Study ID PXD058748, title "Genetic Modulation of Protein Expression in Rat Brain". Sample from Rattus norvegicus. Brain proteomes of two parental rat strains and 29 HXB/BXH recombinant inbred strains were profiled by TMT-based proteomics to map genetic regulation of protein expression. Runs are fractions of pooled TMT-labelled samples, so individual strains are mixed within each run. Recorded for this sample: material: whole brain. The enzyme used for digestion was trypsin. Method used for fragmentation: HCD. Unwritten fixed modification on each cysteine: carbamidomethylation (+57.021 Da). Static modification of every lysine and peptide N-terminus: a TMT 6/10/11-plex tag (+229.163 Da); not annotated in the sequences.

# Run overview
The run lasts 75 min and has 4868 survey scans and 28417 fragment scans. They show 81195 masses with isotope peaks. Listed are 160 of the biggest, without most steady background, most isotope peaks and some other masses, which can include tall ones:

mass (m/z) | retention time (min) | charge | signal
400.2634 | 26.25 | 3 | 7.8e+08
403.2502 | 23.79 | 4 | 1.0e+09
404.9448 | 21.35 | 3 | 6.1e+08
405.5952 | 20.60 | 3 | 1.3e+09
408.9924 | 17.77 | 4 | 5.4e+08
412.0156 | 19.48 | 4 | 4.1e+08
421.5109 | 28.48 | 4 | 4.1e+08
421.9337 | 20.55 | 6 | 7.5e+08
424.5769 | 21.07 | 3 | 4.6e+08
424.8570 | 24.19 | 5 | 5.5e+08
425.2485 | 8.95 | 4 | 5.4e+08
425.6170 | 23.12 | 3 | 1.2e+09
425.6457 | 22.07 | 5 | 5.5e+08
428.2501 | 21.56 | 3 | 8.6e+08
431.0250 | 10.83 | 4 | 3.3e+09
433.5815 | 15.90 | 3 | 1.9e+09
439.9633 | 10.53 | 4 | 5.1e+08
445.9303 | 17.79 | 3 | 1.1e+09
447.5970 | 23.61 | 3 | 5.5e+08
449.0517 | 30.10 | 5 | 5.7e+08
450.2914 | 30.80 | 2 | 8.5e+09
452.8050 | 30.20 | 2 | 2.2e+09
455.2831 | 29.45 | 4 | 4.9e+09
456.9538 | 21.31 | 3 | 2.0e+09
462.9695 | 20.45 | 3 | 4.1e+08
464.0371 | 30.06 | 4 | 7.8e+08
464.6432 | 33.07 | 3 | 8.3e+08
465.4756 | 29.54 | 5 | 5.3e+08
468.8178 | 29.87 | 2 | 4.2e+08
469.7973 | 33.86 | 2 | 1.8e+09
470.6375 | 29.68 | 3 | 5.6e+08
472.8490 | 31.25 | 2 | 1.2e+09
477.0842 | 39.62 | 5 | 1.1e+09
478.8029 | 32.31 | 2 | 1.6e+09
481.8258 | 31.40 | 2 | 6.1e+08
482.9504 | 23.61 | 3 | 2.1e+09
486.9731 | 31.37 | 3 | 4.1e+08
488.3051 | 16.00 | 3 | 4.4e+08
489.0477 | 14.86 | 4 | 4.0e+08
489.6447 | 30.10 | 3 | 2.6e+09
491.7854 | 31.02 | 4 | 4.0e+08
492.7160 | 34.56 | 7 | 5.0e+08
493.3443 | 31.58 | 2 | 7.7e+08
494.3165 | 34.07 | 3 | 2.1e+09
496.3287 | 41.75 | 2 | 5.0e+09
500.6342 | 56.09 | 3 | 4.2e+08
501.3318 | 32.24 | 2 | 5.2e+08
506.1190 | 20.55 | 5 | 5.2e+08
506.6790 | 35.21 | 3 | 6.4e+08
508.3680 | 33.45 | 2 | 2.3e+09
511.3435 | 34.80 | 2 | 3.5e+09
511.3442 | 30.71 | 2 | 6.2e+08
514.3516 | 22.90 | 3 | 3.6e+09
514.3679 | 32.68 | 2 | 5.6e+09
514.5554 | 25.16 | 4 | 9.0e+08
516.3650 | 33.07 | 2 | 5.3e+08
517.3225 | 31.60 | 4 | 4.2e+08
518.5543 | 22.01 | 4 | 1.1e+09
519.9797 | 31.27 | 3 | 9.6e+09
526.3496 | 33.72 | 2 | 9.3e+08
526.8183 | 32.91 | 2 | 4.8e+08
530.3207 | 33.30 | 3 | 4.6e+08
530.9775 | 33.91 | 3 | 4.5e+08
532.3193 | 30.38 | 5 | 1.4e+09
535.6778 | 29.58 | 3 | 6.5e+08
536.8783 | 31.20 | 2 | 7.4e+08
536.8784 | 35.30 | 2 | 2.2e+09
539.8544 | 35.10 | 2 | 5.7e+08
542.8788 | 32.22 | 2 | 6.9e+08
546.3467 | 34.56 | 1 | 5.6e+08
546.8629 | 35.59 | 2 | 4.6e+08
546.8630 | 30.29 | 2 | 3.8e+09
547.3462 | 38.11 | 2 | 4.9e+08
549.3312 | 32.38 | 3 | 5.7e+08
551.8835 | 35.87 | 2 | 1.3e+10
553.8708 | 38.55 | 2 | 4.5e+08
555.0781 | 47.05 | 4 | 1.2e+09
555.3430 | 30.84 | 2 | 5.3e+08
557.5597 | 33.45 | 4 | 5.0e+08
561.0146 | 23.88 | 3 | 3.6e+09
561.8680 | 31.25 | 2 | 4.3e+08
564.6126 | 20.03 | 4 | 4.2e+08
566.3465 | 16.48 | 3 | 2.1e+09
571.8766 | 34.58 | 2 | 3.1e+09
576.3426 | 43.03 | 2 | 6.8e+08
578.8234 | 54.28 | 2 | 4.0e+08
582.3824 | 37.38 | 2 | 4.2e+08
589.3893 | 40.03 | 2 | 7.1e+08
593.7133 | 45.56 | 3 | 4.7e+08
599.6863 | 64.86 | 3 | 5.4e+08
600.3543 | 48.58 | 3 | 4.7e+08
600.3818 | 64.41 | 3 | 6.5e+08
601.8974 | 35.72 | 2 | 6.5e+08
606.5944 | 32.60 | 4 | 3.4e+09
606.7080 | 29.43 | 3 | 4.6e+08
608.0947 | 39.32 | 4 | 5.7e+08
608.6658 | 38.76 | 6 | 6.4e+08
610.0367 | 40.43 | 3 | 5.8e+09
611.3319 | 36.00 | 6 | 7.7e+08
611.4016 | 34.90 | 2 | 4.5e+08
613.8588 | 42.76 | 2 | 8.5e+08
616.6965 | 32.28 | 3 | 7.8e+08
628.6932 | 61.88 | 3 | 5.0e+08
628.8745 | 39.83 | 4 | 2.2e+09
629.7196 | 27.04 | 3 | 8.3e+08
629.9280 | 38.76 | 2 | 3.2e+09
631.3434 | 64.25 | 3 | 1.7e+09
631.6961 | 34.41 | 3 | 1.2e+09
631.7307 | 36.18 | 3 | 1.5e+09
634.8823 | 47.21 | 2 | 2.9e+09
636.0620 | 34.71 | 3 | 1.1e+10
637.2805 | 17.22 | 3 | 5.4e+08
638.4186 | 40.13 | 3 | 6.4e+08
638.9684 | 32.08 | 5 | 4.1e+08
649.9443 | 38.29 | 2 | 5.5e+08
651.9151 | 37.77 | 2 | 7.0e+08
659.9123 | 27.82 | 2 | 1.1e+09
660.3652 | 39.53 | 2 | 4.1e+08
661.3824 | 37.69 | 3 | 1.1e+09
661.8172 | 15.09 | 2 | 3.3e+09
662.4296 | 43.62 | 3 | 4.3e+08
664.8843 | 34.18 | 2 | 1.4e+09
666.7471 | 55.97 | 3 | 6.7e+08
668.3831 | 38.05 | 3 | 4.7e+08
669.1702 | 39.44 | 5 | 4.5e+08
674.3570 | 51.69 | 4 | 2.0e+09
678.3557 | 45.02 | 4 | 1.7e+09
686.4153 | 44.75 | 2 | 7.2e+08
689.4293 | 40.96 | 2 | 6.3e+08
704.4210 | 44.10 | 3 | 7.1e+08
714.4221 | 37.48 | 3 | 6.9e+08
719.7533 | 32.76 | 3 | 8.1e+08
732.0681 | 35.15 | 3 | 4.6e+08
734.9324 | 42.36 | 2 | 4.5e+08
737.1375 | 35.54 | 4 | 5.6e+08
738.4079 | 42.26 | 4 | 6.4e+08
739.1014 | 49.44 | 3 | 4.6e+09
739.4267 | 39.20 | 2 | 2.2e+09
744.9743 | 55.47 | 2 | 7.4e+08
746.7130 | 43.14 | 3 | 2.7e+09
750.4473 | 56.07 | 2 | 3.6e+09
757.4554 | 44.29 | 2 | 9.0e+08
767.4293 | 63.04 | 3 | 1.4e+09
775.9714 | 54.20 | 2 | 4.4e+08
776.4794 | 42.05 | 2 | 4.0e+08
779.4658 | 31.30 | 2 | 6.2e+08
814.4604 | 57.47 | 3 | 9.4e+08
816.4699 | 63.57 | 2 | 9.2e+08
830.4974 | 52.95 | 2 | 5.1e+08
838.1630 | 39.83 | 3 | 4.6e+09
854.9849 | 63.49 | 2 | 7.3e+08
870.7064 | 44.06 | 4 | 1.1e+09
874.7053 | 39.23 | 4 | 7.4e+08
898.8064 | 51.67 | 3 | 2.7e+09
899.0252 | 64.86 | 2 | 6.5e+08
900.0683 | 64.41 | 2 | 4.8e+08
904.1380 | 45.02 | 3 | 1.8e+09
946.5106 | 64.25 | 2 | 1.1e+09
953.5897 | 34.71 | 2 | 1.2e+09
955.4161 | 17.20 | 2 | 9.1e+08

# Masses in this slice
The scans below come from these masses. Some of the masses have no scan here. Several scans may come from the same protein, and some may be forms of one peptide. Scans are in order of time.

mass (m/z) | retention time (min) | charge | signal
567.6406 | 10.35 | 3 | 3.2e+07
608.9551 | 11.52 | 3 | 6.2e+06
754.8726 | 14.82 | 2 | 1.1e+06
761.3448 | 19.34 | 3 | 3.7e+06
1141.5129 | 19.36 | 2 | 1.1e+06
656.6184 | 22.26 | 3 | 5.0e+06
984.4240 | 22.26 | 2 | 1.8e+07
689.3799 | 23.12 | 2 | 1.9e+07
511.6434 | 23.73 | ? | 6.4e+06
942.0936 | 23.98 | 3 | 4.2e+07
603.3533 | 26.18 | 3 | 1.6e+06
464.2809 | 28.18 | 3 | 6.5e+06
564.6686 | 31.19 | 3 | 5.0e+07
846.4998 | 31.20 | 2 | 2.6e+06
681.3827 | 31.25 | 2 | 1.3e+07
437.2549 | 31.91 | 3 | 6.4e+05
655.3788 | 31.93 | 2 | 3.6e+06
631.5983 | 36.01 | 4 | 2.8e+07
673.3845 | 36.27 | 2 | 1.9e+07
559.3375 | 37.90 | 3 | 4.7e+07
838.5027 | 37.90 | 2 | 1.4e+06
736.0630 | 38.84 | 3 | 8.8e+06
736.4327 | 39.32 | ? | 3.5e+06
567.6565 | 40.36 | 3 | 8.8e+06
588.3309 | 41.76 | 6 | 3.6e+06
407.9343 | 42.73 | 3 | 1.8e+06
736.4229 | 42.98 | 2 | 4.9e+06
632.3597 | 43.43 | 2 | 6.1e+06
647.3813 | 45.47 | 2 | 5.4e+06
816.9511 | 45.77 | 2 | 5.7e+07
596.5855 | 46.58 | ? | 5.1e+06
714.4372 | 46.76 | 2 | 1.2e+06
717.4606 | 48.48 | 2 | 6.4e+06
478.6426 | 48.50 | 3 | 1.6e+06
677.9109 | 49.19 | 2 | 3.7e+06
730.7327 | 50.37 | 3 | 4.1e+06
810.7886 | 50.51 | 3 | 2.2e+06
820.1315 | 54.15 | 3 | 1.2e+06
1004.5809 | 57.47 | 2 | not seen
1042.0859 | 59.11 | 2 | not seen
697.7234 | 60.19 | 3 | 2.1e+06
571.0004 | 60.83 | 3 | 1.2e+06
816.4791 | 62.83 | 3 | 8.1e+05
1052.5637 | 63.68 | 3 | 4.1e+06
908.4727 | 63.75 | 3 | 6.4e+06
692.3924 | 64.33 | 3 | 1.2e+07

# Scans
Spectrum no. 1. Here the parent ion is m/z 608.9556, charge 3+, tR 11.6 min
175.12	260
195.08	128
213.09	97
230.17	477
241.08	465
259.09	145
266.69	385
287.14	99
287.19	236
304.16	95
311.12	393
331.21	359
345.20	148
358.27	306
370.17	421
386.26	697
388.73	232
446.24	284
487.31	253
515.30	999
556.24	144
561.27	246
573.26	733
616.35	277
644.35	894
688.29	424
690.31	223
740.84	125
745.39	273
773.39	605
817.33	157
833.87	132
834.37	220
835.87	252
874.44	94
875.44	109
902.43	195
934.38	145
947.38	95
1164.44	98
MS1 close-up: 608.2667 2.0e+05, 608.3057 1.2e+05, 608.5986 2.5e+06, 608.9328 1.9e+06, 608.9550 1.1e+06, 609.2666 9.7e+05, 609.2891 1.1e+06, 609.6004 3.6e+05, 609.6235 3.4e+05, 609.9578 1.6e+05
Interpretation: DSEEEDDDEKR
Est. probability: 0.99
Protein: Transmembrane protein 132D (Tmem132d, Q76HP2)
Peak identities: 230.17 = tag ion; 266.69 = y2^2; 331.21 = y3^2; 446.24 = y5^2; 175.12 = y1; 561.27 = b3; 388.73 = y4^2; 690.31 = b4; 345.20 = b1; 934.38 = b6; 740.84 = y10^2; 1164.44 = b8

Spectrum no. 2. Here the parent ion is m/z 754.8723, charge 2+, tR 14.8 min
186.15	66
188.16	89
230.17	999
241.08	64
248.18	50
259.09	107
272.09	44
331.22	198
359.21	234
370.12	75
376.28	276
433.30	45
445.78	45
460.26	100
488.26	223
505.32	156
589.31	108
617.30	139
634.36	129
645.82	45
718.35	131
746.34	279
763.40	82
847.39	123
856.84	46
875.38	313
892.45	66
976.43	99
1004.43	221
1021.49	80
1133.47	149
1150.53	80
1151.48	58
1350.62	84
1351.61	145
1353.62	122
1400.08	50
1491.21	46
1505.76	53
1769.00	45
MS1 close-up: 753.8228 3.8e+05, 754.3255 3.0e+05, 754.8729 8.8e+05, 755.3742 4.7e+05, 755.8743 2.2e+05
Interpretation: EEEEEEEK
Est. probability: 0.99
Protein: Trafficking protein particle complex subunit 9 (Trappc9, D3ZJK6) (or a close relative)
Peak identities: 230.17 = tag ion; 875.38 = b5; 746.34 = b4; 376.28 = y1; 359.21 = b1; 488.26 = b2; 1004.43 = b6; 331.22 = a1; 505.32 = y2; 1133.47 = b7; 617.30 = b3; 718.35 = a4; 634.36 = y3; 847.39 = a5; 589.31 = a3; 259.09 = internal EE; 460.26 = a2; 976.43 = a6; 763.40 = y4; 1021.49 = y6; 1150.53 = y7; 892.45 = y5; 241.08 = internal EE-18

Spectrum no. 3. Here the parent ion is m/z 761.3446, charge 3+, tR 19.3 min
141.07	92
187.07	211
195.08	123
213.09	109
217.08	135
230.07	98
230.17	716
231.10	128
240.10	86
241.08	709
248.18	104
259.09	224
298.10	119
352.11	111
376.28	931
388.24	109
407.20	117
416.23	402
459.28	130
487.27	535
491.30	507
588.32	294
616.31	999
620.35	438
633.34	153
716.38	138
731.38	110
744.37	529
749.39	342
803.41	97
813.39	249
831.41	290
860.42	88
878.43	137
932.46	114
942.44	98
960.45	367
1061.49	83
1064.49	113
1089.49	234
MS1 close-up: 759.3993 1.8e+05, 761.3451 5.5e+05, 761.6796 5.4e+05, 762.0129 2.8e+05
Interpretation: GEAEQSEEEGEEEEDK
Est. probability: 0.99
Protein: Microtubule-associated protein 1B (Map1b, P15205)
Peak identities: 616.31 = b4; 376.28 = y1; 230.17 = tag ion; 241.08 = internal EE-18; 487.27 = b3; 744.37 = b5; 491.30 = y2; 620.35 = y3; 416.23 = b2; 960.45 = b7; 749.39 = y4; 588.32 = a4; 831.41 = b6; 813.39 = b6-18; 1089.49 = b8; 259.09 = internal EE; 187.07 = internal EG; 716.38 = a5; 878.43 = y5; 217.08 = internal SE; 459.28 = a3; 231.10 = internal EE-28; 932.46 = a7; 1064.49 = y7; 731.38 = y4-18; 388.24 = a2; 942.44 = b7-18; 803.41 = a6; 860.42 = y5-18; 1061.49 = a8

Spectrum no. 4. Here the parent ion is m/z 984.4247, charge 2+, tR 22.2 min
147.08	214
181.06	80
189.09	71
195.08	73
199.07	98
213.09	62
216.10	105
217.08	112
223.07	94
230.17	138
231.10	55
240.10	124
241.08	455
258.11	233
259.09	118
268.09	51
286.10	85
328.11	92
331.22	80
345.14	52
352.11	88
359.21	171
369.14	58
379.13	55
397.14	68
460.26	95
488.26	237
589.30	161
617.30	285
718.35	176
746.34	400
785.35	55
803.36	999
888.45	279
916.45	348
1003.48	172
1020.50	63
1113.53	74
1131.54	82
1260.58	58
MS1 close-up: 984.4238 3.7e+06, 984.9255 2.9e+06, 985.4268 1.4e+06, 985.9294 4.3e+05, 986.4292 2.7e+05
Interpretation: EEEEGISQESSEEEQ
Est. probability: 0.99
Protein: High mobility group protein HMG-I/HMG-Y (Hmga1, Q8K585)
Peak identities: 803.36 = b5; 746.34 = b4; 916.45 = b6; 617.30 = b3; 888.45 = a6; 488.26 = b2; 258.11 = y2-18; 147.08 = y1; 718.35 = a4; 1003.48 = b7; 359.21 = b1; 589.30 = a3; 230.17 = tag ion; 259.09 = y2-17; 217.08 = internal ES; 216.10 = internal SQ; 199.07 = internal ES-18; 460.26 = a2; 1131.54 = b8; 331.22 = a1; 1113.53 = b8-18; 189.09 = internal ES-28; 1260.58 = b9; 785.35 = b5-18; 345.14 = internal SQE

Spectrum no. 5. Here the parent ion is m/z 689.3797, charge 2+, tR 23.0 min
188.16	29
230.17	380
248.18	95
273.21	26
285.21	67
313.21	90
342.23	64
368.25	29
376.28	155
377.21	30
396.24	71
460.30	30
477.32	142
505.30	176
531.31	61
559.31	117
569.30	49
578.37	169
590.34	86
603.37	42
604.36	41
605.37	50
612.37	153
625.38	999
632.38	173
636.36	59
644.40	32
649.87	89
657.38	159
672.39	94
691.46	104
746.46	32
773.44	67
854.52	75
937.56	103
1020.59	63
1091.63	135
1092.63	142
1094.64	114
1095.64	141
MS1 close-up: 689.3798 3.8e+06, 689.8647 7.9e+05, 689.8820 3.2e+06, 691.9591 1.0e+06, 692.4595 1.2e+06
Interpretation: M[Oxidation]M[Oxidation]YLTTK
Est. probability: 0.90
Protein: MAGUK p55 subfamily member 2 (Mpp2, D3ZAA9)
Peak identities: 230.17 = tag ion; 578.37 = y3; 657.38 = p-64^2; 376.28 = y1; 477.32 = y2; 691.46 = y4; 937.56 = y6-64; 854.52 = y5; 377.21 = b1; 460.30 = y2-17

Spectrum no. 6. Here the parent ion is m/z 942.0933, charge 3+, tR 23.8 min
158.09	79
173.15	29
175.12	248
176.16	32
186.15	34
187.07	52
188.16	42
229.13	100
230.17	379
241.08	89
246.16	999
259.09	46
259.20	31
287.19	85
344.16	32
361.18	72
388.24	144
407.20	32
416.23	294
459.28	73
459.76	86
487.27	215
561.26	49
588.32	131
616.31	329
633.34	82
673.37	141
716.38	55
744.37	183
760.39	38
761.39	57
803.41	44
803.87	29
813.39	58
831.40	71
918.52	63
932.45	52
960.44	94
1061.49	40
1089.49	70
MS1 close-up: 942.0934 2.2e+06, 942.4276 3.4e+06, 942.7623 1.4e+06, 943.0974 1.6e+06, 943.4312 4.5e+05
Relative to scan 3, the neutral mass is about 542.25 Da heavier. Shared peaks include that scan's b2, b3, b4, b5, b6, b7 and b8. Moved by the same mass: that scan's y1 to 918.52 (y6 here).
Interpretation: GEAEQSEEEGEEEEDKAEDAR
Est. probability: 0.99
Protein: Microtubule-associated protein 1B (Map1b, P15205)
Peak identities: 246.16 = y2; 230.17 = tag ion; 616.31 = b4; 416.23 = b2; 175.12 = y1; 487.27 = b3; 744.37 = b5; 388.24 = a2; 673.37 = internal EDKA; 588.32 = a4; 229.13 = y2-17; 960.44 = b7; 241.08 = internal EE-18; 459.76 = y6^2; 287.19 = b1; 158.09 = y1-17; 459.28 = a3; 361.18 = y3; 831.40 = b6; 1089.49 = b8; 918.52 = y6; 813.39 = b6-18; 716.38 = a5; 932.45 = a7; 187.07 = internal EG; 561.26 = y5; 259.09 = internal EE; 803.41 = a6; 1061.49 = a8; 344.16 = y3-17; 259.20 = a1; 803.87 = y12^2

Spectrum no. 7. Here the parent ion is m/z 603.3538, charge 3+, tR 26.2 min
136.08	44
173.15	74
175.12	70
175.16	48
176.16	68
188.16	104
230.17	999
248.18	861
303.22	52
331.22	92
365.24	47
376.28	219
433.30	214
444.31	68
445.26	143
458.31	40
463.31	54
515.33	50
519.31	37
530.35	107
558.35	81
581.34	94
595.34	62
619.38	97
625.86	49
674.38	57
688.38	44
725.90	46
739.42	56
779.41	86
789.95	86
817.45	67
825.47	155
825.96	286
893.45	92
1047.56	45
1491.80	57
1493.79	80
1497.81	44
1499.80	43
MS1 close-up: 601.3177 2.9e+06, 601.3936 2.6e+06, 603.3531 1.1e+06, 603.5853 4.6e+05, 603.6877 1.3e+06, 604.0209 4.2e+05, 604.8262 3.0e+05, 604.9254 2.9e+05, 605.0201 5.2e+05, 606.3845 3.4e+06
Interpretation: TNIKNCWGK
Est. probability: 0.99
Protein: Hemoglobin subunit alpha-1/2 (Hba1, P01946) (or a close relative)
Peak identities: 230.17 = tag ion; 376.28 = y1; 433.30 = y2; 445.26 = b2; 530.35 = a3; 619.38 = y3; 331.22 = b1; 893.45 = y5; 779.41 = y4; 558.35 = b3; 595.34 = b6^2; 739.42 = y8^2; 303.22 = a1; 515.33 = b5^2; 625.86 = y6^2; 688.38 = b7^2; 458.31 = b4^2

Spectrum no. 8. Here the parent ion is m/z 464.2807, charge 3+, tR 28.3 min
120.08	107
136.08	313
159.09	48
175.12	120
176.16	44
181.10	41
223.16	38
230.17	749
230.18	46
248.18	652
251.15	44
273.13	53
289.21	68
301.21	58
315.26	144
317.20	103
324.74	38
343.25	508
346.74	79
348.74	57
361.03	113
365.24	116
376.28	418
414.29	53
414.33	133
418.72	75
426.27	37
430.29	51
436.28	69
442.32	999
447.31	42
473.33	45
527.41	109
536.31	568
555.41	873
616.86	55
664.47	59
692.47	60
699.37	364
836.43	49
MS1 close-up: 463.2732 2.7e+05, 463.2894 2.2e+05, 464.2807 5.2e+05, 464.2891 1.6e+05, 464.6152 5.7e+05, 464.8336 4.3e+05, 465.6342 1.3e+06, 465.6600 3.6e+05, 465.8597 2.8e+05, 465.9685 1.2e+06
Interpretation: LVLHYCK
Est. probability: 0.99
Protein: Ubiquitin-like protein ATG12 (Atg12, Q2TBJ5)
Peak identities: 442.32 = b2; 555.41 = b3; 230.17 = tag ion; 536.31 = y2; 343.25 = b1; 376.28 = y1; 699.37 = y3; 136.08 = imm. Y; 315.26 = a1; 414.33 = a2; 527.41 = a3; 346.74 = b4^2; 418.72 = y4^2; 692.47 = b4; 664.47 = a4; 836.43 = y4; 251.15 = internal LH; 223.16 = internal LH-28

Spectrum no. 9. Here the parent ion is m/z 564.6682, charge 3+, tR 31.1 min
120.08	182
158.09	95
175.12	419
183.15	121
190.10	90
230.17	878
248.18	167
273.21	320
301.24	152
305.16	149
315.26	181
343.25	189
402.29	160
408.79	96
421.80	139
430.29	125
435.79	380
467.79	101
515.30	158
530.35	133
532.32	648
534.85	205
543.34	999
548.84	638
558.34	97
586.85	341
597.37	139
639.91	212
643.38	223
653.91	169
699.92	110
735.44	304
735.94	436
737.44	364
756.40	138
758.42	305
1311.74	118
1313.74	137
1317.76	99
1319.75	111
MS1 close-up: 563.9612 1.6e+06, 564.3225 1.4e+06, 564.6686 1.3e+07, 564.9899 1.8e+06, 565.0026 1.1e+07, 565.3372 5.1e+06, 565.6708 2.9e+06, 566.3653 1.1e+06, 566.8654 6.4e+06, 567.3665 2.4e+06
Interpretation: LSM[Oxidation]KPEPLFR
Est. probability: 0.99
Protein: Microtubule-associated protein 1B (Map1b, P15205)
Peak identities: 543.34 = p-64^3; 230.17 = tag ion; 532.32 = y4; 175.12 = y1; 758.42 = y6; 343.25 = b1; 120.08 = imm. F; 315.26 = a1; 402.29 = a2; 515.30 = y4-17; 305.16 = y2-17; 430.29 = b2; 467.79 = b4^2; 558.34 = y7^2; 158.09 = y1-17

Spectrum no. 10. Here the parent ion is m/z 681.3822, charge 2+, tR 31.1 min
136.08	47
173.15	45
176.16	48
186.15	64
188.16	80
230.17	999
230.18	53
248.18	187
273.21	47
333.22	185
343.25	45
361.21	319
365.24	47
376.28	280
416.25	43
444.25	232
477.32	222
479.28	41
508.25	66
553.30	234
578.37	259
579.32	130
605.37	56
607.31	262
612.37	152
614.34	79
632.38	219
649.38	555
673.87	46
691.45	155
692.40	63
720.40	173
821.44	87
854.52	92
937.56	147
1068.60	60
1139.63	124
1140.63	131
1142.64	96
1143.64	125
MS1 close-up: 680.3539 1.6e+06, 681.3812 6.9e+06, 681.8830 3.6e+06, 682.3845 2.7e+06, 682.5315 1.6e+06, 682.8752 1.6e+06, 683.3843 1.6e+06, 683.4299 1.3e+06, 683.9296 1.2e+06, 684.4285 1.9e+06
Compared with scan 5, the neutral mass is about 15.99 Da lighter. Shared peaks include that scan's y1, y2, y3, y4 and y5. Shifted by that mass: that scan's b1 to 361.21.
Interpretation: MM[Oxidation]YLTTK
Est. probability: 0.95
Protein: MAGUK p55 subfamily member 2 (Mpp2, D3ZAA9)
Peak identities: 230.17 = tag ion; 649.38 = p-64^2; 361.21 = b1; 376.28 = y1; 607.31 = b3-64; 578.37 = y3; 444.25 = b2-64; 477.32 = y2; 333.22 = a1; 720.40 = b4-64; 691.45 = y4; 937.56 = y6-64; 854.52 = y5; 821.44 = b5-64; 508.25 = b2; 136.08 = imm. Y

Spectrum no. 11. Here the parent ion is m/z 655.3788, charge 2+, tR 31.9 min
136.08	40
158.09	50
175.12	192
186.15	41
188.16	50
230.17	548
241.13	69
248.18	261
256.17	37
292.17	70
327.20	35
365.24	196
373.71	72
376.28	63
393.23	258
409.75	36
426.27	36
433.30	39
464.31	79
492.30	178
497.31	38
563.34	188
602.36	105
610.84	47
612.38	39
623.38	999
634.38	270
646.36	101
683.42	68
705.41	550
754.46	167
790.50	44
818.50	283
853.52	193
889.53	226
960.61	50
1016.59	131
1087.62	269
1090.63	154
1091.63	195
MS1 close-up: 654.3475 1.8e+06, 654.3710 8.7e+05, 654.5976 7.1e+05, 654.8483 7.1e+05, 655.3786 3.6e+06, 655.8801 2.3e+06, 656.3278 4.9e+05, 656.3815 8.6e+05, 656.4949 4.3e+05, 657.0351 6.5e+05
Interpretation: YVAAALAVM[Oxidation]R
Est. probability: 0.99
Protein: Rho guanine nucleotide exchange factor 9 (Arhgef9, Q9QX73)
Peak identities: 623.38 = p-64^2; 705.41 = b5; 230.17 = tag ion; 818.50 = b6; 634.38 = b4; 393.23 = b1; 889.53 = b7; 365.24 = a1; 853.52 = y9-64; 175.12 = y1; 563.34 = b3; 492.30 = b2; 754.46 = y8-64; 464.31 = a2; 683.42 = y7-64; 158.09 = y1-17; 790.50 = a6; 136.08 = imm. Y; 612.38 = y6-64; 256.17 = internal AAL; 327.20 = internal AAAL

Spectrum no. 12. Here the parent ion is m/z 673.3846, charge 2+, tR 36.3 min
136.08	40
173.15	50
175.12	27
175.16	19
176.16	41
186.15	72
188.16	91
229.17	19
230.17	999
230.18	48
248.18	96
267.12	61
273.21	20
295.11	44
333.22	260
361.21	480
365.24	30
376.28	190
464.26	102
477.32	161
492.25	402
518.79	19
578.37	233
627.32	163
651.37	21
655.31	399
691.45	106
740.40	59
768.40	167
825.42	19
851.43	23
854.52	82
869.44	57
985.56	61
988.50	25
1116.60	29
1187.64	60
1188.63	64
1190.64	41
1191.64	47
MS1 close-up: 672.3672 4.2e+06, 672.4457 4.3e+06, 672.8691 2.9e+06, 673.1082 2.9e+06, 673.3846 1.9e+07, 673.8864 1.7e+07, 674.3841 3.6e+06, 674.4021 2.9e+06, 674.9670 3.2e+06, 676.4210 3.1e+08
Compared with scan 10, the neutral mass is about 16.00 Da lighter. Recurring here: that scan's b1, y1, y2, y3, y4 and y5. Moved by the same mass: scan 10's b2 to 492.25.
Interpretation: MMYLTTK
Est. probability: 0.99
Protein: MAGUK p55 subfamily member 2 (Mpp2, D3ZAA9)
Peak identities: 230.17 = tag ion; 361.21 = b1; 492.25 = b2; 655.31 = b3; 333.22 = a1; 578.37 = y3; 376.28 = y1; 768.40 = b4; 627.32 = a3; 477.32 = y2; 691.45 = y4; 464.26 = a2; 854.52 = y5; 267.12 = internal MY-28; 985.56 = y6; 740.40 = a4; 869.44 = b5; 295.11 = internal MY; 136.08 = imm. Y; 851.43 = b5-18

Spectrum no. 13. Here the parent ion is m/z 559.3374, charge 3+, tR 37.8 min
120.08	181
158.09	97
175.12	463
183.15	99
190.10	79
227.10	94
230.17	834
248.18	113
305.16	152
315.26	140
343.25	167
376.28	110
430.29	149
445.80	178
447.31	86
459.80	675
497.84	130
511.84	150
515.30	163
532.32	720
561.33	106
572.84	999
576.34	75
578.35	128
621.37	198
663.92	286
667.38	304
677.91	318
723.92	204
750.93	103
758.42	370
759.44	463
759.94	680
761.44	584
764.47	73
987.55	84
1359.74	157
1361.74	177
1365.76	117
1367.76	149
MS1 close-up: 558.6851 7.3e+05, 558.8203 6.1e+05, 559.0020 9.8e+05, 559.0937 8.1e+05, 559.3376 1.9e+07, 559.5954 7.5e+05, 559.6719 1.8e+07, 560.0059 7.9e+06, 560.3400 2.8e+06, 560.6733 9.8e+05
Relative to scan 9, the neutral mass is about 15.99 Da lighter. Recurring here: scan 9's b1, b2, y1, y4 and y6. Shifted by that mass, divided by the ion's charge: that scan's b4^2 to 459.80.
Interpretation: LSMKPEPLFR
Est. probability: 0.99
Protein: Microtubule-associated protein 1B (Map1b, P15205)
Peak identities: 572.84 = b6^2; 230.17 = tag ion; 532.32 = y4; 459.80 = b4^2; 175.12 = y1; 758.42 = y6; 677.91 = b8^2; 667.38 = y9^2; 621.37 = b7^2; 120.08 = imm. F; 343.25 = b1; 515.30 = y4-17; 305.16 = y2-17; 430.29 = b2; 315.26 = a1; 561.33 = b3; 158.09 = y1-17; 227.10 = internal PE; 576.34 = internal SMK

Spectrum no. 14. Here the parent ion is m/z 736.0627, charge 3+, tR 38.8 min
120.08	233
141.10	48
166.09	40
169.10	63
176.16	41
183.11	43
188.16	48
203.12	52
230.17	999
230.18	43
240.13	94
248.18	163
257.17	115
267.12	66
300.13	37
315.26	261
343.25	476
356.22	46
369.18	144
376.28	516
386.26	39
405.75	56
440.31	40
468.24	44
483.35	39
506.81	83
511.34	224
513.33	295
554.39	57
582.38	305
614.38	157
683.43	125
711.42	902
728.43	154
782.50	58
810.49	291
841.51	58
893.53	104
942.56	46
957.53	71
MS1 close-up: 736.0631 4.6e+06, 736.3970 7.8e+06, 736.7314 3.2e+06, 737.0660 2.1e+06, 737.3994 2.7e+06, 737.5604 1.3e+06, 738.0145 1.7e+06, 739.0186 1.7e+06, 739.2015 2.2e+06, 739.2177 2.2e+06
Interpretation: LPAAEVM[Oxidation]FCTLNTHK
Est. probability: 0.99
Protein: PDZ domain-containing protein GIPC1 (Gipc1, Q9Z254)
Peak identities: 230.17 = tag ion; 711.42 = b5; 376.28 = y1; 343.25 = b1; 582.38 = b4; 513.33 = y2; 810.49 = b6; 315.26 = a1; 120.08 = imm. F; 511.34 = b3; 614.38 = y3; 728.43 = y4; 369.18 = internal PAAE; 683.43 = a5; 257.17 = y2^2; 893.53 = b7-64; 240.13 = internal PAA; 957.53 = b7; 169.10 = internal PA; 841.51 = y5; 782.50 = a6; 554.39 = a4; 141.10 = internal PA-28; 942.56 = y6; 468.24 = internal PAAEV; 440.31 = b2; 483.35 = a3

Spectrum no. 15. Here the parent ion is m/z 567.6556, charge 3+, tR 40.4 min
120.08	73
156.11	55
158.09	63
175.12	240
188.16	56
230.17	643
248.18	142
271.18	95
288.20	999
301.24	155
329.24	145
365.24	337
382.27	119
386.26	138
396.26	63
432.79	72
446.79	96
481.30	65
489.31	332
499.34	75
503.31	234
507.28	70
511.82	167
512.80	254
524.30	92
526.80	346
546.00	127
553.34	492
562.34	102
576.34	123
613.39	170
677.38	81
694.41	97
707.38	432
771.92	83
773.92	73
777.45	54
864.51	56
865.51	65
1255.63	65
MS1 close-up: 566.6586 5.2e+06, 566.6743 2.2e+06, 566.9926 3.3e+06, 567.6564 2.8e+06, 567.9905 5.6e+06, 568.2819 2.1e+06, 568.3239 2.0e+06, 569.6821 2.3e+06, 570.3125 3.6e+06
Interpretation: KGFTCVFDLR
Est. probability: 0.99
Protein: DmX-like protein 1 (Dmxl1, D4AA13)
Peak identities: 288.20 = y2; 230.17 = tag ion; 707.38 = b8^2; 526.80 = b5^2; 175.12 = y1; 576.34 = b6^2; 446.79 = b4^2; 271.18 = y2-17; 120.08 = imm. F; 396.26 = b3^2; 158.09 = y1-17

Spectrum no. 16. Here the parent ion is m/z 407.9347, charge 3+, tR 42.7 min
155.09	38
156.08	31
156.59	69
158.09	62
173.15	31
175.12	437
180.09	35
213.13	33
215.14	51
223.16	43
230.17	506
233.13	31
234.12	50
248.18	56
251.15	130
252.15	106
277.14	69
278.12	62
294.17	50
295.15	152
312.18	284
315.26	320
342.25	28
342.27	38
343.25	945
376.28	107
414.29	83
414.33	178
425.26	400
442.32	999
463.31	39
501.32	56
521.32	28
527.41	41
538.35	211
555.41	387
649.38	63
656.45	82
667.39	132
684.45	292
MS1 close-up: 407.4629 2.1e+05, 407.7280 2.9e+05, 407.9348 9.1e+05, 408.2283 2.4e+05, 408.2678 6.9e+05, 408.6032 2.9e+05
Interpretation: LVLEILHR
Est. probability: 0.99
Protein: Transformation/transcription domain-associated protein (Trrap, A0ABK0M266)
Peak identities: 442.32 = b2; 343.25 = b1; 230.17 = tag ion; 175.12 = y1; 425.26 = y3; 555.41 = b3; 315.26 = a1; 684.45 = b4; 312.18 = y2; 538.35 = y4; 414.33 = a2; 295.15 = y2-17; 667.39 = y5; 251.15 = internal LH; 656.45 = a4; 156.59 = y2^2; 649.38 = y5-18; 158.09 = y1-17; 294.17 = y2-18; 223.16 = internal LH-28; 527.41 = a3; 213.13 = y3^2; 521.32 = y4-17

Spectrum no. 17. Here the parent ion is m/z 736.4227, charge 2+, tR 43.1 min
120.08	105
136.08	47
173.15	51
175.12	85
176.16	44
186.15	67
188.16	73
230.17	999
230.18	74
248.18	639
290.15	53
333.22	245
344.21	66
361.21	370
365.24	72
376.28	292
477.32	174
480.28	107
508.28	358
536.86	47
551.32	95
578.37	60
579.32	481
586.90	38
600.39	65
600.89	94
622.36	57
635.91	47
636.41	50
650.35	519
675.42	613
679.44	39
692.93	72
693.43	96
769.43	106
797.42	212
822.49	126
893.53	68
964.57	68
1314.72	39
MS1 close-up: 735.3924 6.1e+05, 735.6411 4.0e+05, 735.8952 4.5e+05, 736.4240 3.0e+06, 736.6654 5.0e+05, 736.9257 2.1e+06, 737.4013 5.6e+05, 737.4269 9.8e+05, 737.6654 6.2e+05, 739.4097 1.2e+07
Interpretation: MFAAFPTTK
Est. probability: 0.99
Protein: Hemoglobin subunit alpha-1/2 (Hba1, P01946) (or a close relative)
Peak identities: 230.17 = tag ion; 675.42 = y4; 650.35 = b4; 579.32 = b3; 361.21 = b1; 508.28 = b2; 376.28 = y1; 333.22 = a1; 797.42 = b5; 477.32 = y2; 822.49 = y5; 480.28 = a2; 769.43 = a5; 120.08 = imm. F; 551.32 = a3; 964.57 = y7; 893.53 = y6; 578.37 = y3; 622.36 = a4; 290.15 = internal FAA

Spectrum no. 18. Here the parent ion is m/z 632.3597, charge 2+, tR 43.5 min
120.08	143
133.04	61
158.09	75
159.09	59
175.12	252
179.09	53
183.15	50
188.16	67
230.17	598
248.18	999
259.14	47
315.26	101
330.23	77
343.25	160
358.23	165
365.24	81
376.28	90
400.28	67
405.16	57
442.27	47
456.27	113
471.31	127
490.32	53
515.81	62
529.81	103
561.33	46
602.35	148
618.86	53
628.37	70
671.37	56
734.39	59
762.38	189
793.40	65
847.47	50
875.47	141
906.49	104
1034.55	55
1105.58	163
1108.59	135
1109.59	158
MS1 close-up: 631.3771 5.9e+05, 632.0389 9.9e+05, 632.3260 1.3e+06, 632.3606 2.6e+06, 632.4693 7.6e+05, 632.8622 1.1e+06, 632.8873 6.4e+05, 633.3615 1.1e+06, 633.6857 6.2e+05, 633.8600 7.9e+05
Interpretation: QLMCLLTR
Est. probability: 0.99
Protein: E3 ubiquitin-protein ligase UBR4 (Ubr4, Q2TL32)
Peak identities: 230.17 = tag ion; 175.12 = y1; 762.38 = b4; 358.23 = b1; 602.35 = b3; 875.47 = b5; 471.31 = b2; 906.49 = y7; 330.23 = a1; 158.09 = y1-17; 793.40 = y6; 133.04 = imm. C(cam); 734.39 = a4; 405.16 = internal LMC; 847.47 = a5; 259.14 = y2-17

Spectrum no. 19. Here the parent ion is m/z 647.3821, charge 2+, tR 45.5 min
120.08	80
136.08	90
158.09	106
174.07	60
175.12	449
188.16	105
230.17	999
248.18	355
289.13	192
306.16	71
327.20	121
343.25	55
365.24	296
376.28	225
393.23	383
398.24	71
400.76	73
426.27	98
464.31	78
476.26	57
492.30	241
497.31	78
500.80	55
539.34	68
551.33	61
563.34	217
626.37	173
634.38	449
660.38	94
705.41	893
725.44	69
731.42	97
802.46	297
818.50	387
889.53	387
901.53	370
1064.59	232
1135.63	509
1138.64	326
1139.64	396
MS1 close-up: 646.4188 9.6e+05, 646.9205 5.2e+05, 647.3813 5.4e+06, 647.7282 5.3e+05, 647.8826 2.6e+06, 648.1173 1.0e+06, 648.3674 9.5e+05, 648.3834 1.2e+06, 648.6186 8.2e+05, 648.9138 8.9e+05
Relative to scan 11, the neutral mass is about 15.99 Da lighter. Shared peaks include that scan's b1, b2, b3, b4, b5, b6, b7 and y1.
Interpretation: YVAAALAVMR
Est. probability: 0.99
Protein: Rho guanine nucleotide exchange factor 9 (Arhgef9, Q9QX73)
Peak identities: 230.17 = tag ion; 705.41 = b5; 175.12 = y1; 634.38 = b4; 818.50 = b6; 889.53 = b7; 393.23 = b1; 901.53 = y9; 802.46 = y8; 365.24 = a1; 492.30 = b2; 563.34 = b3; 289.13 = y2-17; 327.20 = internal AAAL; 158.09 = y1-17; 731.42 = y7; 660.38 = y6; 136.08 = imm. Y; 464.31 = a2; 306.16 = y2; 476.26 = y4

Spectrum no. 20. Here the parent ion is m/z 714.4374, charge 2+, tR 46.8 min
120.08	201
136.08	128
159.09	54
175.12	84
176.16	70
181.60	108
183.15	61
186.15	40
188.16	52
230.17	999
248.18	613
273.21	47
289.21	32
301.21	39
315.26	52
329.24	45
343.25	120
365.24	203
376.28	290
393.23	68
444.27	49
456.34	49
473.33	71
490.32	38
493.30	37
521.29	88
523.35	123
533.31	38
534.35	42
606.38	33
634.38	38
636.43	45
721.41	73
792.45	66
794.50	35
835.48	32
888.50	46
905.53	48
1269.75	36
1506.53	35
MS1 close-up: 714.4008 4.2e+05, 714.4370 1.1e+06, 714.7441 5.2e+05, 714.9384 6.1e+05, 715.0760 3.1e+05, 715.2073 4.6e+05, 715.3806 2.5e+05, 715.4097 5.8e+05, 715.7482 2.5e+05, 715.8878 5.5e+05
Interpretation: YQLSAIFK
Est. probability: 0.99
Protein: Transformation/transcription domain-associated protein (Trrap, A0ABK0M266)
Peak identities: 230.17 = tag ion; 376.28 = y1; 365.24 = a1; 120.08 = imm. F; 136.08 = imm. Y; 523.35 = y2; 521.29 = b2; 721.41 = b4; 393.23 = b1; 792.45 = b5; 905.53 = b6; 888.50 = b6-17; 636.43 = y3; 634.38 = b3; 493.30 = a2; 794.50 = y5; 606.38 = a3

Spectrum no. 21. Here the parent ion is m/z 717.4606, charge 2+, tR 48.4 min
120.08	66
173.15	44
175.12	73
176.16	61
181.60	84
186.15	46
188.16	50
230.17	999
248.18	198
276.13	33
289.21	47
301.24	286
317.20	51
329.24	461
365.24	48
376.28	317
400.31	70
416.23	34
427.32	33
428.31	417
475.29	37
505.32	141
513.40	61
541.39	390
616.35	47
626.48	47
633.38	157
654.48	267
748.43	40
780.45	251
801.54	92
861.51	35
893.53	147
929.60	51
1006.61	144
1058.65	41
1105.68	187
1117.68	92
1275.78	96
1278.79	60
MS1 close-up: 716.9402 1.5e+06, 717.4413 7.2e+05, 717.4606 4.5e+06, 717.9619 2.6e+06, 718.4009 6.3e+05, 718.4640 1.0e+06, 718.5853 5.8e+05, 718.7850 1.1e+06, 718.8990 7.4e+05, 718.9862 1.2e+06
Interpretation: VVLLFQEK
Est. probability: 0.99
Protein: Similar to human chromosome 17 open reading frame 75 (C10h17orf75, D3ZEJ9)
Peak identities: 230.17 = tag ion; 329.24 = b1; 428.31 = b2; 541.39 = b3; 376.28 = y1; 301.24 = a1; 654.48 = b4; 780.45 = y4; 1105.68 = y7; 633.38 = y3; 893.53 = y5; 1006.61 = y6; 505.32 = y2; 801.54 = b5; 400.31 = a2; 120.08 = imm. F; 513.40 = a3; 929.60 = b6; 626.48 = a4; 616.35 = y3-17; 1058.65 = b7; 276.13 = internal FQ

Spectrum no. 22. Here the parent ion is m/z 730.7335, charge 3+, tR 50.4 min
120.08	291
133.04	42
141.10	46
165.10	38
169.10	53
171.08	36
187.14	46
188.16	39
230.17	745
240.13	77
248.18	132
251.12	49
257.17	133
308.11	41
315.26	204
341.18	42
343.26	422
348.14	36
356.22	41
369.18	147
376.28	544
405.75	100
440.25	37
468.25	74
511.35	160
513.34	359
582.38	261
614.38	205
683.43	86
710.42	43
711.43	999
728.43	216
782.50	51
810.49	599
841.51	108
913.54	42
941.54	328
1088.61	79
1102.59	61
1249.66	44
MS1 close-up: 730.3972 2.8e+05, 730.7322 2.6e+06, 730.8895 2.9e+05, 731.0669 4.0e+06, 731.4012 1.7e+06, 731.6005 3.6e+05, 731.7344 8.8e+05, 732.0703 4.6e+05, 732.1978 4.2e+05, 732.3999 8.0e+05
Compared with scan 14, the neutral mass is about 15.99 Da lighter. Recurring here: that scan's b5, b6, y1, y2, y2^2, y3, y4 and y5. Shifted by that mass: that scan's b7 to 941.54.
Interpretation: LPAAEVMFCTLNTHK
Est. probability: 0.99
Protein: PDZ domain-containing protein GIPC1 (Gipc1, Q9Z254)
Peak identities: 711.43 = b5; 230.17 = tag ion; 810.49 = b6; 376.28 = y1; 343.26 = b1; 513.34 = y2; 941.54 = b7; 120.08 = imm. F; 582.38 = b4; 728.43 = y4; 614.38 = y3; 315.26 = a1; 511.35 = b3; 369.18 = internal PAAE; 257.17 = y2^2; 841.51 = y5; 683.43 = a5; 1088.61 = b8; 240.13 = internal PAA; 468.25 = internal PAAEV; 1102.59 = y7; 169.10 = internal PA; 782.50 = a6; 141.10 = internal PA-28; 1249.66 = y8; 710.42 = y4-18; 133.04 = imm. C(cam); 913.54 = a7; 308.11 = internal FC

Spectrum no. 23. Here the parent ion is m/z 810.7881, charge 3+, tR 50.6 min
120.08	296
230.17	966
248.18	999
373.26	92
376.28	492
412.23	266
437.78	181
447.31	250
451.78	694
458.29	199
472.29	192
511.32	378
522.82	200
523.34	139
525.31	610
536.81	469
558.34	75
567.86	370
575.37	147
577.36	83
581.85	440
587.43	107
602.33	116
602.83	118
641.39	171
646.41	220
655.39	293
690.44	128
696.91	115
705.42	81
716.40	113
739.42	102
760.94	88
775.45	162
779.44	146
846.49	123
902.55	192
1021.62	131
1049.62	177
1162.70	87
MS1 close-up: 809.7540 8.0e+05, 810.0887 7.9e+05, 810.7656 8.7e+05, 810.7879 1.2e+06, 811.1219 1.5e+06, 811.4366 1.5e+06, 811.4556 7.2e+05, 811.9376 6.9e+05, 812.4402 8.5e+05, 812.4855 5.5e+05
Interpretation: KWEFIFM[Oxidation]QAEAQAK
Est. probability: 0.99
Protein: Regulator of G-protein signaling 7 (Rgs7, P49803)
Peak identities: 230.17 = tag ion; 451.78 = b3^2; 525.31 = b4^2; 376.28 = y1; 581.85 = b5^2; 120.08 = imm. F; 655.39 = b6^2; 447.31 = y2; 646.41 = y4; 902.55 = b3; 1049.62 = b4; 775.45 = y5; 575.37 = y3; 1021.62 = a4; 846.49 = y6; 587.43 = b1; 1162.70 = b5; 558.34 = y3-17

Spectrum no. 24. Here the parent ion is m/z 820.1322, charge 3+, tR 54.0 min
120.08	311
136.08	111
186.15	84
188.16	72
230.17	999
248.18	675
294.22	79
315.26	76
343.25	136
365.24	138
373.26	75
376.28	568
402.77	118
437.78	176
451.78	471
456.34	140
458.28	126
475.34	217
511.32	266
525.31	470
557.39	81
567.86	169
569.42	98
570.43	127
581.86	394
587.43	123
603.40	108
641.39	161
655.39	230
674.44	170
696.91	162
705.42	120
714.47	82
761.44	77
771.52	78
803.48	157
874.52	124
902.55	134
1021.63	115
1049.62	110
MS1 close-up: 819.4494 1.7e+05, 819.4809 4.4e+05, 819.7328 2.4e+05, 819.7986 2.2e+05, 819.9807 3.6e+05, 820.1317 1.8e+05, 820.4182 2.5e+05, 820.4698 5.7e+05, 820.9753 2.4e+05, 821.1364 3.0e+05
Interpretation: KWEFIFM[Oxidation]QAEAQVK
Est. probability: 0.99
Protein: a variant or close relative of Regulator of G-protein signaling 7 (Rgs7, P49803)
Peak identities: 230.17 = tag ion; 376.28 = y1; 451.78 = b3^2; 525.31 = b4^2; 581.86 = b5^2; 120.08 = imm. F; 655.39 = b6^2; 475.34 = y2; 674.44 = y4; 803.48 = y5; 902.55 = b3; 874.52 = y6; 587.43 = b1; 1021.63 = a4; 1049.62 = b4; 603.40 = y3; 294.22 = b1^2

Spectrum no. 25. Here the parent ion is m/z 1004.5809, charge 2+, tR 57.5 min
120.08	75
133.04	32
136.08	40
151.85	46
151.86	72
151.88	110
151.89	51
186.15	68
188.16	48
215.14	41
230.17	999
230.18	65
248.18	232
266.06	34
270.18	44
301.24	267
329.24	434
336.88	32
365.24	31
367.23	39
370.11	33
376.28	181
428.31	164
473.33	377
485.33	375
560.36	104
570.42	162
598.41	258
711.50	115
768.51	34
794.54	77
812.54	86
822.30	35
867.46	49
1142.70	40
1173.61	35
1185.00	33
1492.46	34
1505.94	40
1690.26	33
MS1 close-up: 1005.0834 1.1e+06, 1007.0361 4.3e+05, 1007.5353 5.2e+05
Interpretation: VVGLITITDCFSPK
Est. probability: 0.99
Protein: Trafficking protein particle complex subunit 9 (Trappc9, D3ZJK6)
Peak identities: 230.17 = tag ion; 329.24 = b1; 473.33 = y2; 485.33 = b3; 301.24 = a1; 598.41 = b4; 376.28 = y1; 428.31 = b2; 570.42 = a4; 711.50 = b5; 560.36 = y3; 812.54 = b6; 794.54 = b6-18; 120.08 = imm. F; 867.46 = y5; 270.18 = internal VGL; 215.14 = internal IT; 133.04 = imm. C(cam)

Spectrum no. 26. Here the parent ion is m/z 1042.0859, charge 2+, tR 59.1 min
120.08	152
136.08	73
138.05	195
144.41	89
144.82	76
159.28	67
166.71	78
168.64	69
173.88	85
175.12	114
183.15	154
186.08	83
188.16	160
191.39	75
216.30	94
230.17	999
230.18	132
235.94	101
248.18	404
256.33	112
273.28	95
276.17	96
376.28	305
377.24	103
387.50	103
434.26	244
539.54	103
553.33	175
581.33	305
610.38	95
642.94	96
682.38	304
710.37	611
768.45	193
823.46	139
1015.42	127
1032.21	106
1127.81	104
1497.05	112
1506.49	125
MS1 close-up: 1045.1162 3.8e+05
Interpretation: FGFELPQGPLGTSFK
Est. probability: 0.99
Protein: Thioredoxin-interacting protein (Txnip, Q5M7W1)
Peak identities: 230.17 = tag ion; 710.37 = b4; 376.28 = y1; 581.33 = b3; 682.38 = a4; 434.26 = b2; 768.45 = y5; 553.33 = a3; 120.08 = imm. F; 823.46 = b5; 377.24 = b1; 610.38 = y3

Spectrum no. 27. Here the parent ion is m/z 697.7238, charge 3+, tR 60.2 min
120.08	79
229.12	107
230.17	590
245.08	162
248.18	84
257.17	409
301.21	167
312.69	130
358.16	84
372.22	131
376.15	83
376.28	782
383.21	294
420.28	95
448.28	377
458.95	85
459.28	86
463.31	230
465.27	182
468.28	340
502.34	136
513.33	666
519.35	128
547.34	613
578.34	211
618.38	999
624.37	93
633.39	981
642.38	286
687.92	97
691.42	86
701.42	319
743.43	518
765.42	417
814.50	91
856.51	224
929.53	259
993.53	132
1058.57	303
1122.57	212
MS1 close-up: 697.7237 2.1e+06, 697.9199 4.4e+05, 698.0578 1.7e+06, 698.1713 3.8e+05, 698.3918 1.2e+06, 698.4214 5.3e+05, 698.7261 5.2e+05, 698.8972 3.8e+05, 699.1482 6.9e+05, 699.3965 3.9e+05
Interpretation: AFVAM[Oxidation]LDELLTEHK
Est. probability: 0.99
Protein: Cytochrome P450 2D4 (Cyp2d4, Q64680)
Peak identities: 618.38 = b4; 376.28 = y1; 513.33 = y2; 547.34 = b3; 230.17 = tag ion; 743.43 = y4; 765.42 = b5; 257.17 = y2^2; 448.28 = b2; 701.42 = b5-64; 1058.57 = b8-64; 642.38 = y3; 929.53 = b7-64; 856.51 = y5; 1122.57 = b8; 301.21 = b1; 245.08 = internal DE; 993.53 = b7; 372.22 = y4^2; 312.69 = y3-18^2; 519.35 = a3; 229.12 = internal LD; 420.28 = a2; 624.37 = y3-18; 814.50 = b6-64; 358.16 = internal LDE; 376.15 = internal M[Oxidation]LD; 120.08 = imm. F

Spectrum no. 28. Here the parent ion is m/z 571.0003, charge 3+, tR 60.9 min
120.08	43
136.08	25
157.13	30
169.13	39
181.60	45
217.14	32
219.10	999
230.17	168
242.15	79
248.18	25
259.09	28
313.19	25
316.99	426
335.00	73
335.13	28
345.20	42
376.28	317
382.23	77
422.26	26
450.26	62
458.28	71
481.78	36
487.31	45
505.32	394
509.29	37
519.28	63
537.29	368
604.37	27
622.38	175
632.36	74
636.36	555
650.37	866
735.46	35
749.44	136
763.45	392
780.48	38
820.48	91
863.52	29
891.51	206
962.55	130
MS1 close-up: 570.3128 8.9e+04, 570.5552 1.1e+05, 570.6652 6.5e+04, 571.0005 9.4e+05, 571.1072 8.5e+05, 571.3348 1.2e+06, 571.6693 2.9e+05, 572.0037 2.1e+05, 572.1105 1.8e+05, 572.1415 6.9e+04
Interpretation: GYSILQAIMEK
Est. probability: 0.99
Protein: Glutamate receptor 4 (Gria4, P19493)
Peak identities: 650.37 = b4; 636.36 = y3; 505.32 = y2; 763.45 = b5; 537.29 = b3; 376.28 = y1; 891.51 = b6; 622.38 = a4; 230.17 = tag ion; 749.44 = y4; 962.55 = b7; 820.48 = y5; 242.15 = internal LQ; 632.36 = b4-18; 519.28 = b3-18; 450.26 = b2; 487.31 = y2-18; 509.29 = a3; 735.46 = a5; 863.52 = a6; 422.26 = a2; 313.19 = internal LQA; 136.08 = imm. Y

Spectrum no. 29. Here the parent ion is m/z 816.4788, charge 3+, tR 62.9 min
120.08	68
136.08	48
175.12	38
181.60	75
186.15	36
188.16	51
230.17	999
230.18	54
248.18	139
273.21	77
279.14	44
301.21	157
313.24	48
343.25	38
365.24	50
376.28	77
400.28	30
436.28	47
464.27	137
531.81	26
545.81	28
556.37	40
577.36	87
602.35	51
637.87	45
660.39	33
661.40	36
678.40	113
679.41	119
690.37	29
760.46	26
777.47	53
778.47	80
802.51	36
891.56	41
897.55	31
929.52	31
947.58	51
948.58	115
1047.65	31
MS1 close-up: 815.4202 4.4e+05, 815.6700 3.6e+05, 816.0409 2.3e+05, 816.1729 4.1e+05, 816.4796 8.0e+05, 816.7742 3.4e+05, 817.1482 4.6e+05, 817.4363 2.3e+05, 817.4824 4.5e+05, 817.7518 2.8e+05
Interpretation: IYREEGILALYSGIAPALLR
Est. probability: 0.90
Protein: Solute carrier family 25 member 14 (Slc25a14, A0A8I6A296)
Peak identities: 230.17 = tag ion; 602.35 = b8^2; 136.08 = imm. Y; 637.87 = b9^2; 343.25 = b1; 175.12 = y1; 897.55 = y9; 545.81 = b7^2

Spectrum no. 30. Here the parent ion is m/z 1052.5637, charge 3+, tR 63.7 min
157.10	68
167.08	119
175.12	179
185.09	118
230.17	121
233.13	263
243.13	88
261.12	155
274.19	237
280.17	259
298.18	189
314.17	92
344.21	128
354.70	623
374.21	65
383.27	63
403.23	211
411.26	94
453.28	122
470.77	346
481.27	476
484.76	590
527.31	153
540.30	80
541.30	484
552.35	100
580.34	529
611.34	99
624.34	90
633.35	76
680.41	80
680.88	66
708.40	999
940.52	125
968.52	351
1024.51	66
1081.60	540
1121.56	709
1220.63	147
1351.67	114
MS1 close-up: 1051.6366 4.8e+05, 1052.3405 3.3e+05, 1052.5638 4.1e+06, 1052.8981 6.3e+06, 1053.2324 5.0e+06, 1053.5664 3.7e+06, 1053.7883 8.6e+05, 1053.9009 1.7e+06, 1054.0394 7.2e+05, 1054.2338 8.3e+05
Interpretation: NHVQPYIPSILEALMVPTSQGFTEVR
Est. probability: 0.99
Protein: Protein Niban 2 (Niban2, B4F7E8)
Peak identities: 708.40 = b4; 1121.56 = y10; 354.70 = b4^2; 484.76 = b6^2; 1081.60 = b7; 580.34 = b3; 541.30 = b7^2; 481.27 = b2; 968.52 = b6; 233.13 = internal PY-28; 280.17 = internal IPS-18; 274.19 = y2; 403.23 = y3; 298.18 = internal IPS; 175.12 = y1; 261.12 = internal PY; 1220.63 = y11; 344.21 = b1; 940.52 = a6; 453.28 = a2; 230.17 = tag ion; 167.08 = internal PS-18; 185.09 = internal PS; 1351.67 = y12; 552.35 = a3; 611.34 = internal PSILEA; 411.26 = internal IPSI; 314.17 = internal LEA; 624.34 = b9-18^2; 243.13 = internal LE; 680.41 = a4; 540.30 = internal PSILE; 633.35 = b9^2; 157.10 = internal PS-28; 1024.51 = y9; 680.88 = b10-18^2; 374.21 = internal PYI

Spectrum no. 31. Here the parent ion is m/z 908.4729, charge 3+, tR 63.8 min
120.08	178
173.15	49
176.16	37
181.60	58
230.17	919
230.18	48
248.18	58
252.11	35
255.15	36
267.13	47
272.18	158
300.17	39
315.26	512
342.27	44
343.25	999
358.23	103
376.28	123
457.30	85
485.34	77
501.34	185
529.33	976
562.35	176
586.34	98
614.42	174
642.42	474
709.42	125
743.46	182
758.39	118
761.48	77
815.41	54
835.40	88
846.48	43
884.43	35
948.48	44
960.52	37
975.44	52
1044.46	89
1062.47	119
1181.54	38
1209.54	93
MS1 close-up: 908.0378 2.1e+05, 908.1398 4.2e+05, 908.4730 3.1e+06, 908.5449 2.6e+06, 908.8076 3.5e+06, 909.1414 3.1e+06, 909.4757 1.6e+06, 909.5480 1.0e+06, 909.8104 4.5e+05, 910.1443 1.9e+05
Interpretation: QVEGDGCSFITQLVNHFWK
Est. probability: 0.99
Protein: E3 ubiquitin-protein ligase UBR4 (Ubr4, Q2TL32)
Peak identities: 230.17 = tag ion; 120.08 = imm. F; 562.35 = y2; 709.42 = y3; 376.28 = y1; 1062.47 = b8; 758.39 = b5; 358.23 = b1; 586.34 = b3; 1209.54 = b9; 1044.46 = b8-18; 457.30 = b2; 815.41 = b6; 975.44 = b7; 846.48 = y4; 1181.54 = a9; 960.52 = y5

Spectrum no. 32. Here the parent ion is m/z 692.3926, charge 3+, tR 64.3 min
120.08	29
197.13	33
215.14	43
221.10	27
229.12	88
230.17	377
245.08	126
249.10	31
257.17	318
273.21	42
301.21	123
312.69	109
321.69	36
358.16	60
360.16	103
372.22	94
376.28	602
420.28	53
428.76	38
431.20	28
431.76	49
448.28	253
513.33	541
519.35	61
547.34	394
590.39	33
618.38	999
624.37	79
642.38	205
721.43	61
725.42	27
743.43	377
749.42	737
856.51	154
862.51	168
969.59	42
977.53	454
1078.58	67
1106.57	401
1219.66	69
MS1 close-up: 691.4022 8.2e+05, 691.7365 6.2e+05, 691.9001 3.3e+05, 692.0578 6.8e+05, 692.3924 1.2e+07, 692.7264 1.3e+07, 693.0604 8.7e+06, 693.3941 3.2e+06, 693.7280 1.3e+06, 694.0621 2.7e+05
Compared with scan 27, the neutral mass is about 15.99 Da lighter. The peaks in common include that scan's b4, y1, y2, y2^2, y3, y4, y4^2 and y5. Moved by the same mass: that scan's b5 to 749.42, b7 to 977.53, b8 to 1106.57.
Interpretation: AFVAMLDELLTEHK
Est. probability: 0.99
Protein: Cytochrome P450 2D4 (Cyp2d4, Q64680)
Peak identities: 618.38 = b4; 749.42 = b5; 376.28 = y1; 513.33 = y2; 977.53 = b7; 1106.57 = b8; 547.34 = b3; 743.43 = y4; 230.17 = tag ion; 257.17 = y2^2; 448.28 = b2; 642.38 = y3; 862.51 = b6; 856.51 = y5; 245.08 = internal DE; 301.21 = b1; 312.69 = y3-18^2; 360.16 = internal MLD; 372.22 = y4^2; 229.12 = internal LD; 624.37 = y3-18; 1219.66 = b9; 1078.58 = a8; 721.43 = a5; 519.35 = a3; 358.16 = internal LDE; 420.28 = a2; 215.14 = internal LT; 273.21 = a1; 969.59 = y6; 428.76 = y5^2; 321.69 = y3^2; 197.13 = internal LT-18; 590.39 = a4; 120.08 = imm. F; 431.20 = internal AMLD; 725.42 = y4-18

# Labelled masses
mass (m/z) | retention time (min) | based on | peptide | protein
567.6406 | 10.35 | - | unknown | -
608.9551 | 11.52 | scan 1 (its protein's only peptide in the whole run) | DSEEEDDDEKR | Tmem132d (rests on one peptide)
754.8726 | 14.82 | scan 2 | EEEEEEEK | Trappc9 (or a close relative)
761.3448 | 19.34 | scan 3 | GEAEQSEEEGEEEEDK | Map1b
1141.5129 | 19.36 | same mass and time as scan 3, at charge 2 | GEAEQSEEEGEEEEDK | Map1b
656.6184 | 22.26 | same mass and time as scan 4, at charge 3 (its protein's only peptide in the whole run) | EEEEGISQESSEEEQ | Hmga1 (rests on one peptide)
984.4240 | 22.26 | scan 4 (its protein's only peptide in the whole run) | EEEEGISQESSEEEQ | Hmga1 (rests on one peptide)
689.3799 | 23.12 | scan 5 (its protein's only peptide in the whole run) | M[Oxidation]M[Oxidation]YLTTK | Mpp2 (rests on one peptide)
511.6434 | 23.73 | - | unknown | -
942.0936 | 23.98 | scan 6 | GEAEQSEEEGEEEEDKAEDAR | Map1b
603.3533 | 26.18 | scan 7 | TNIKNCWGK | Hba1 (or a close relative)
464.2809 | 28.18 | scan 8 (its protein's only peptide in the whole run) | LVLHYCK | Atg12 (rests on one peptide)
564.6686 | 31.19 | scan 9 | LSM[Oxidation]KPEPLFR | Map1b
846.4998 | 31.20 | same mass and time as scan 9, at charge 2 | LSM[Oxidation]KPEPLFR | Map1b
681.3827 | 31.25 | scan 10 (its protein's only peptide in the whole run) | MM[Oxidation]YLTTK | Mpp2 (rests on one peptide)
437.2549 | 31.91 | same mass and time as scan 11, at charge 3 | YVAAALAVM[Oxidation]R | Arhgef9
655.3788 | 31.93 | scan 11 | YVAAALAVM[Oxidation]R | Arhgef9
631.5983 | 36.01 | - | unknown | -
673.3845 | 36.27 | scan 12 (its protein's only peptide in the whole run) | MMYLTTK | Mpp2 (rests on one peptide)
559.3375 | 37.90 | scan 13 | LSMKPEPLFR | Map1b
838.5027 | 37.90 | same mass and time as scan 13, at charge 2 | LSMKPEPLFR | Map1b
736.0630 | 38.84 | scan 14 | LPAAEVM[Oxidation]FCTLNTHK | Gipc1
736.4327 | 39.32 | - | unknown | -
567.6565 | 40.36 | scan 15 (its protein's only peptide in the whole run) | KGFTCVFDLR | Dmxl1 (rests on one peptide)
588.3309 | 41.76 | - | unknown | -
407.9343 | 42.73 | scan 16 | LVLEILHR | Trrap
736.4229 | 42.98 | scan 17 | MFAAFPTTK | Hba1 (or a close relative)
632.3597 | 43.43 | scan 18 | QLMCLLTR | Ubr4
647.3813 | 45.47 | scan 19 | YVAAALAVMR | Arhgef9
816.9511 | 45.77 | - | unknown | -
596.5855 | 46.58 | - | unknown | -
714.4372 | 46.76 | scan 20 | YQLSAIFK | Trrap
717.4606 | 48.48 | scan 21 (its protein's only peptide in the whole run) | VVLLFQEK | C10h17orf75 (rests on one peptide)
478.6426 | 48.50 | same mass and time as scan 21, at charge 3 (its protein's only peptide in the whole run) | VVLLFQEK | C10h17orf75 (rests on one peptide)
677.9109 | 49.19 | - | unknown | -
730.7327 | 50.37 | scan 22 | LPAAEVMFCTLNTHK | Gipc1
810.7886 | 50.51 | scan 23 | KWEFIFM[Oxidation]QAEAQAK | Rgs7
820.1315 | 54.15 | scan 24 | KWEFIFM[Oxidation]QAEAQVK | a variant or close relative of Rgs7
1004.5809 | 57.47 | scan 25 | VVGLITITDCFSPK | Trappc9
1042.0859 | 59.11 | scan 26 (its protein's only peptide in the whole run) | FGFELPQGPLGTSFK | Txnip (rests on one peptide)
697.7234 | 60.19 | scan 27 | AFVAM[Oxidation]LDELLTEHK | Cyp2d4
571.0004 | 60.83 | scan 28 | GYSILQAIMEK | Gria4
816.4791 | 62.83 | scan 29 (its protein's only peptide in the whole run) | IYREEGILALYSGIAPALLR | Slc25a14 (rests on one peptide)
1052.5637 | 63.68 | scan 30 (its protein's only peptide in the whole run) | NHVQPYIPSILEALMVPTSQGFTEVR | Niban2 (rests on one peptide)
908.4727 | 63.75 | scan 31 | QVEGDGCSFITQLVNHFWK | Ubr4
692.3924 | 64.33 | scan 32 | AFVAMLDELLTEHK | Cyp2d4

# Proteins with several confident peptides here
- Scans 2 and 25: 2 peptides of Trafficking protein particle complex subunit 9 (Trappc9, D3ZJK6). These scans cover residues 77-90 and 861-868 of its 925 residues. 1 of the peptides could also come from a close relative.
- Scans 3, 6, 9 and 13: 3 peptides of Microtubule-associated protein 1B (Map1b, P15205). These scans cover residues 391-400 and 1004-1024 of its 2461 residues.
- Scans 7 and 17: 2 peptides of Hemoglobin subunit alpha-1/2 (Hba1, P01946). These scans cover residues 9-17 and 33-41 of its 142 residues.
- Scans 16 and 20: 2 peptides of Transformation/transcription domain-associated protein (Trrap, A0ABK0M266). These scans cover residues 92-99 and 462-469 of its 3899 residues.
- Scans 18 and 31: 2 peptides of E3 ubiquitin-protein ligase UBR4 (Ubr4, Q2TL32). These scans cover residues 2613-2631 and 3938-3945 of its 5194 residues.
- Scans 23 and 24: 2 peptides of Regulator of G-protein signaling 7 (Rgs7, P49803) or of its close relatives.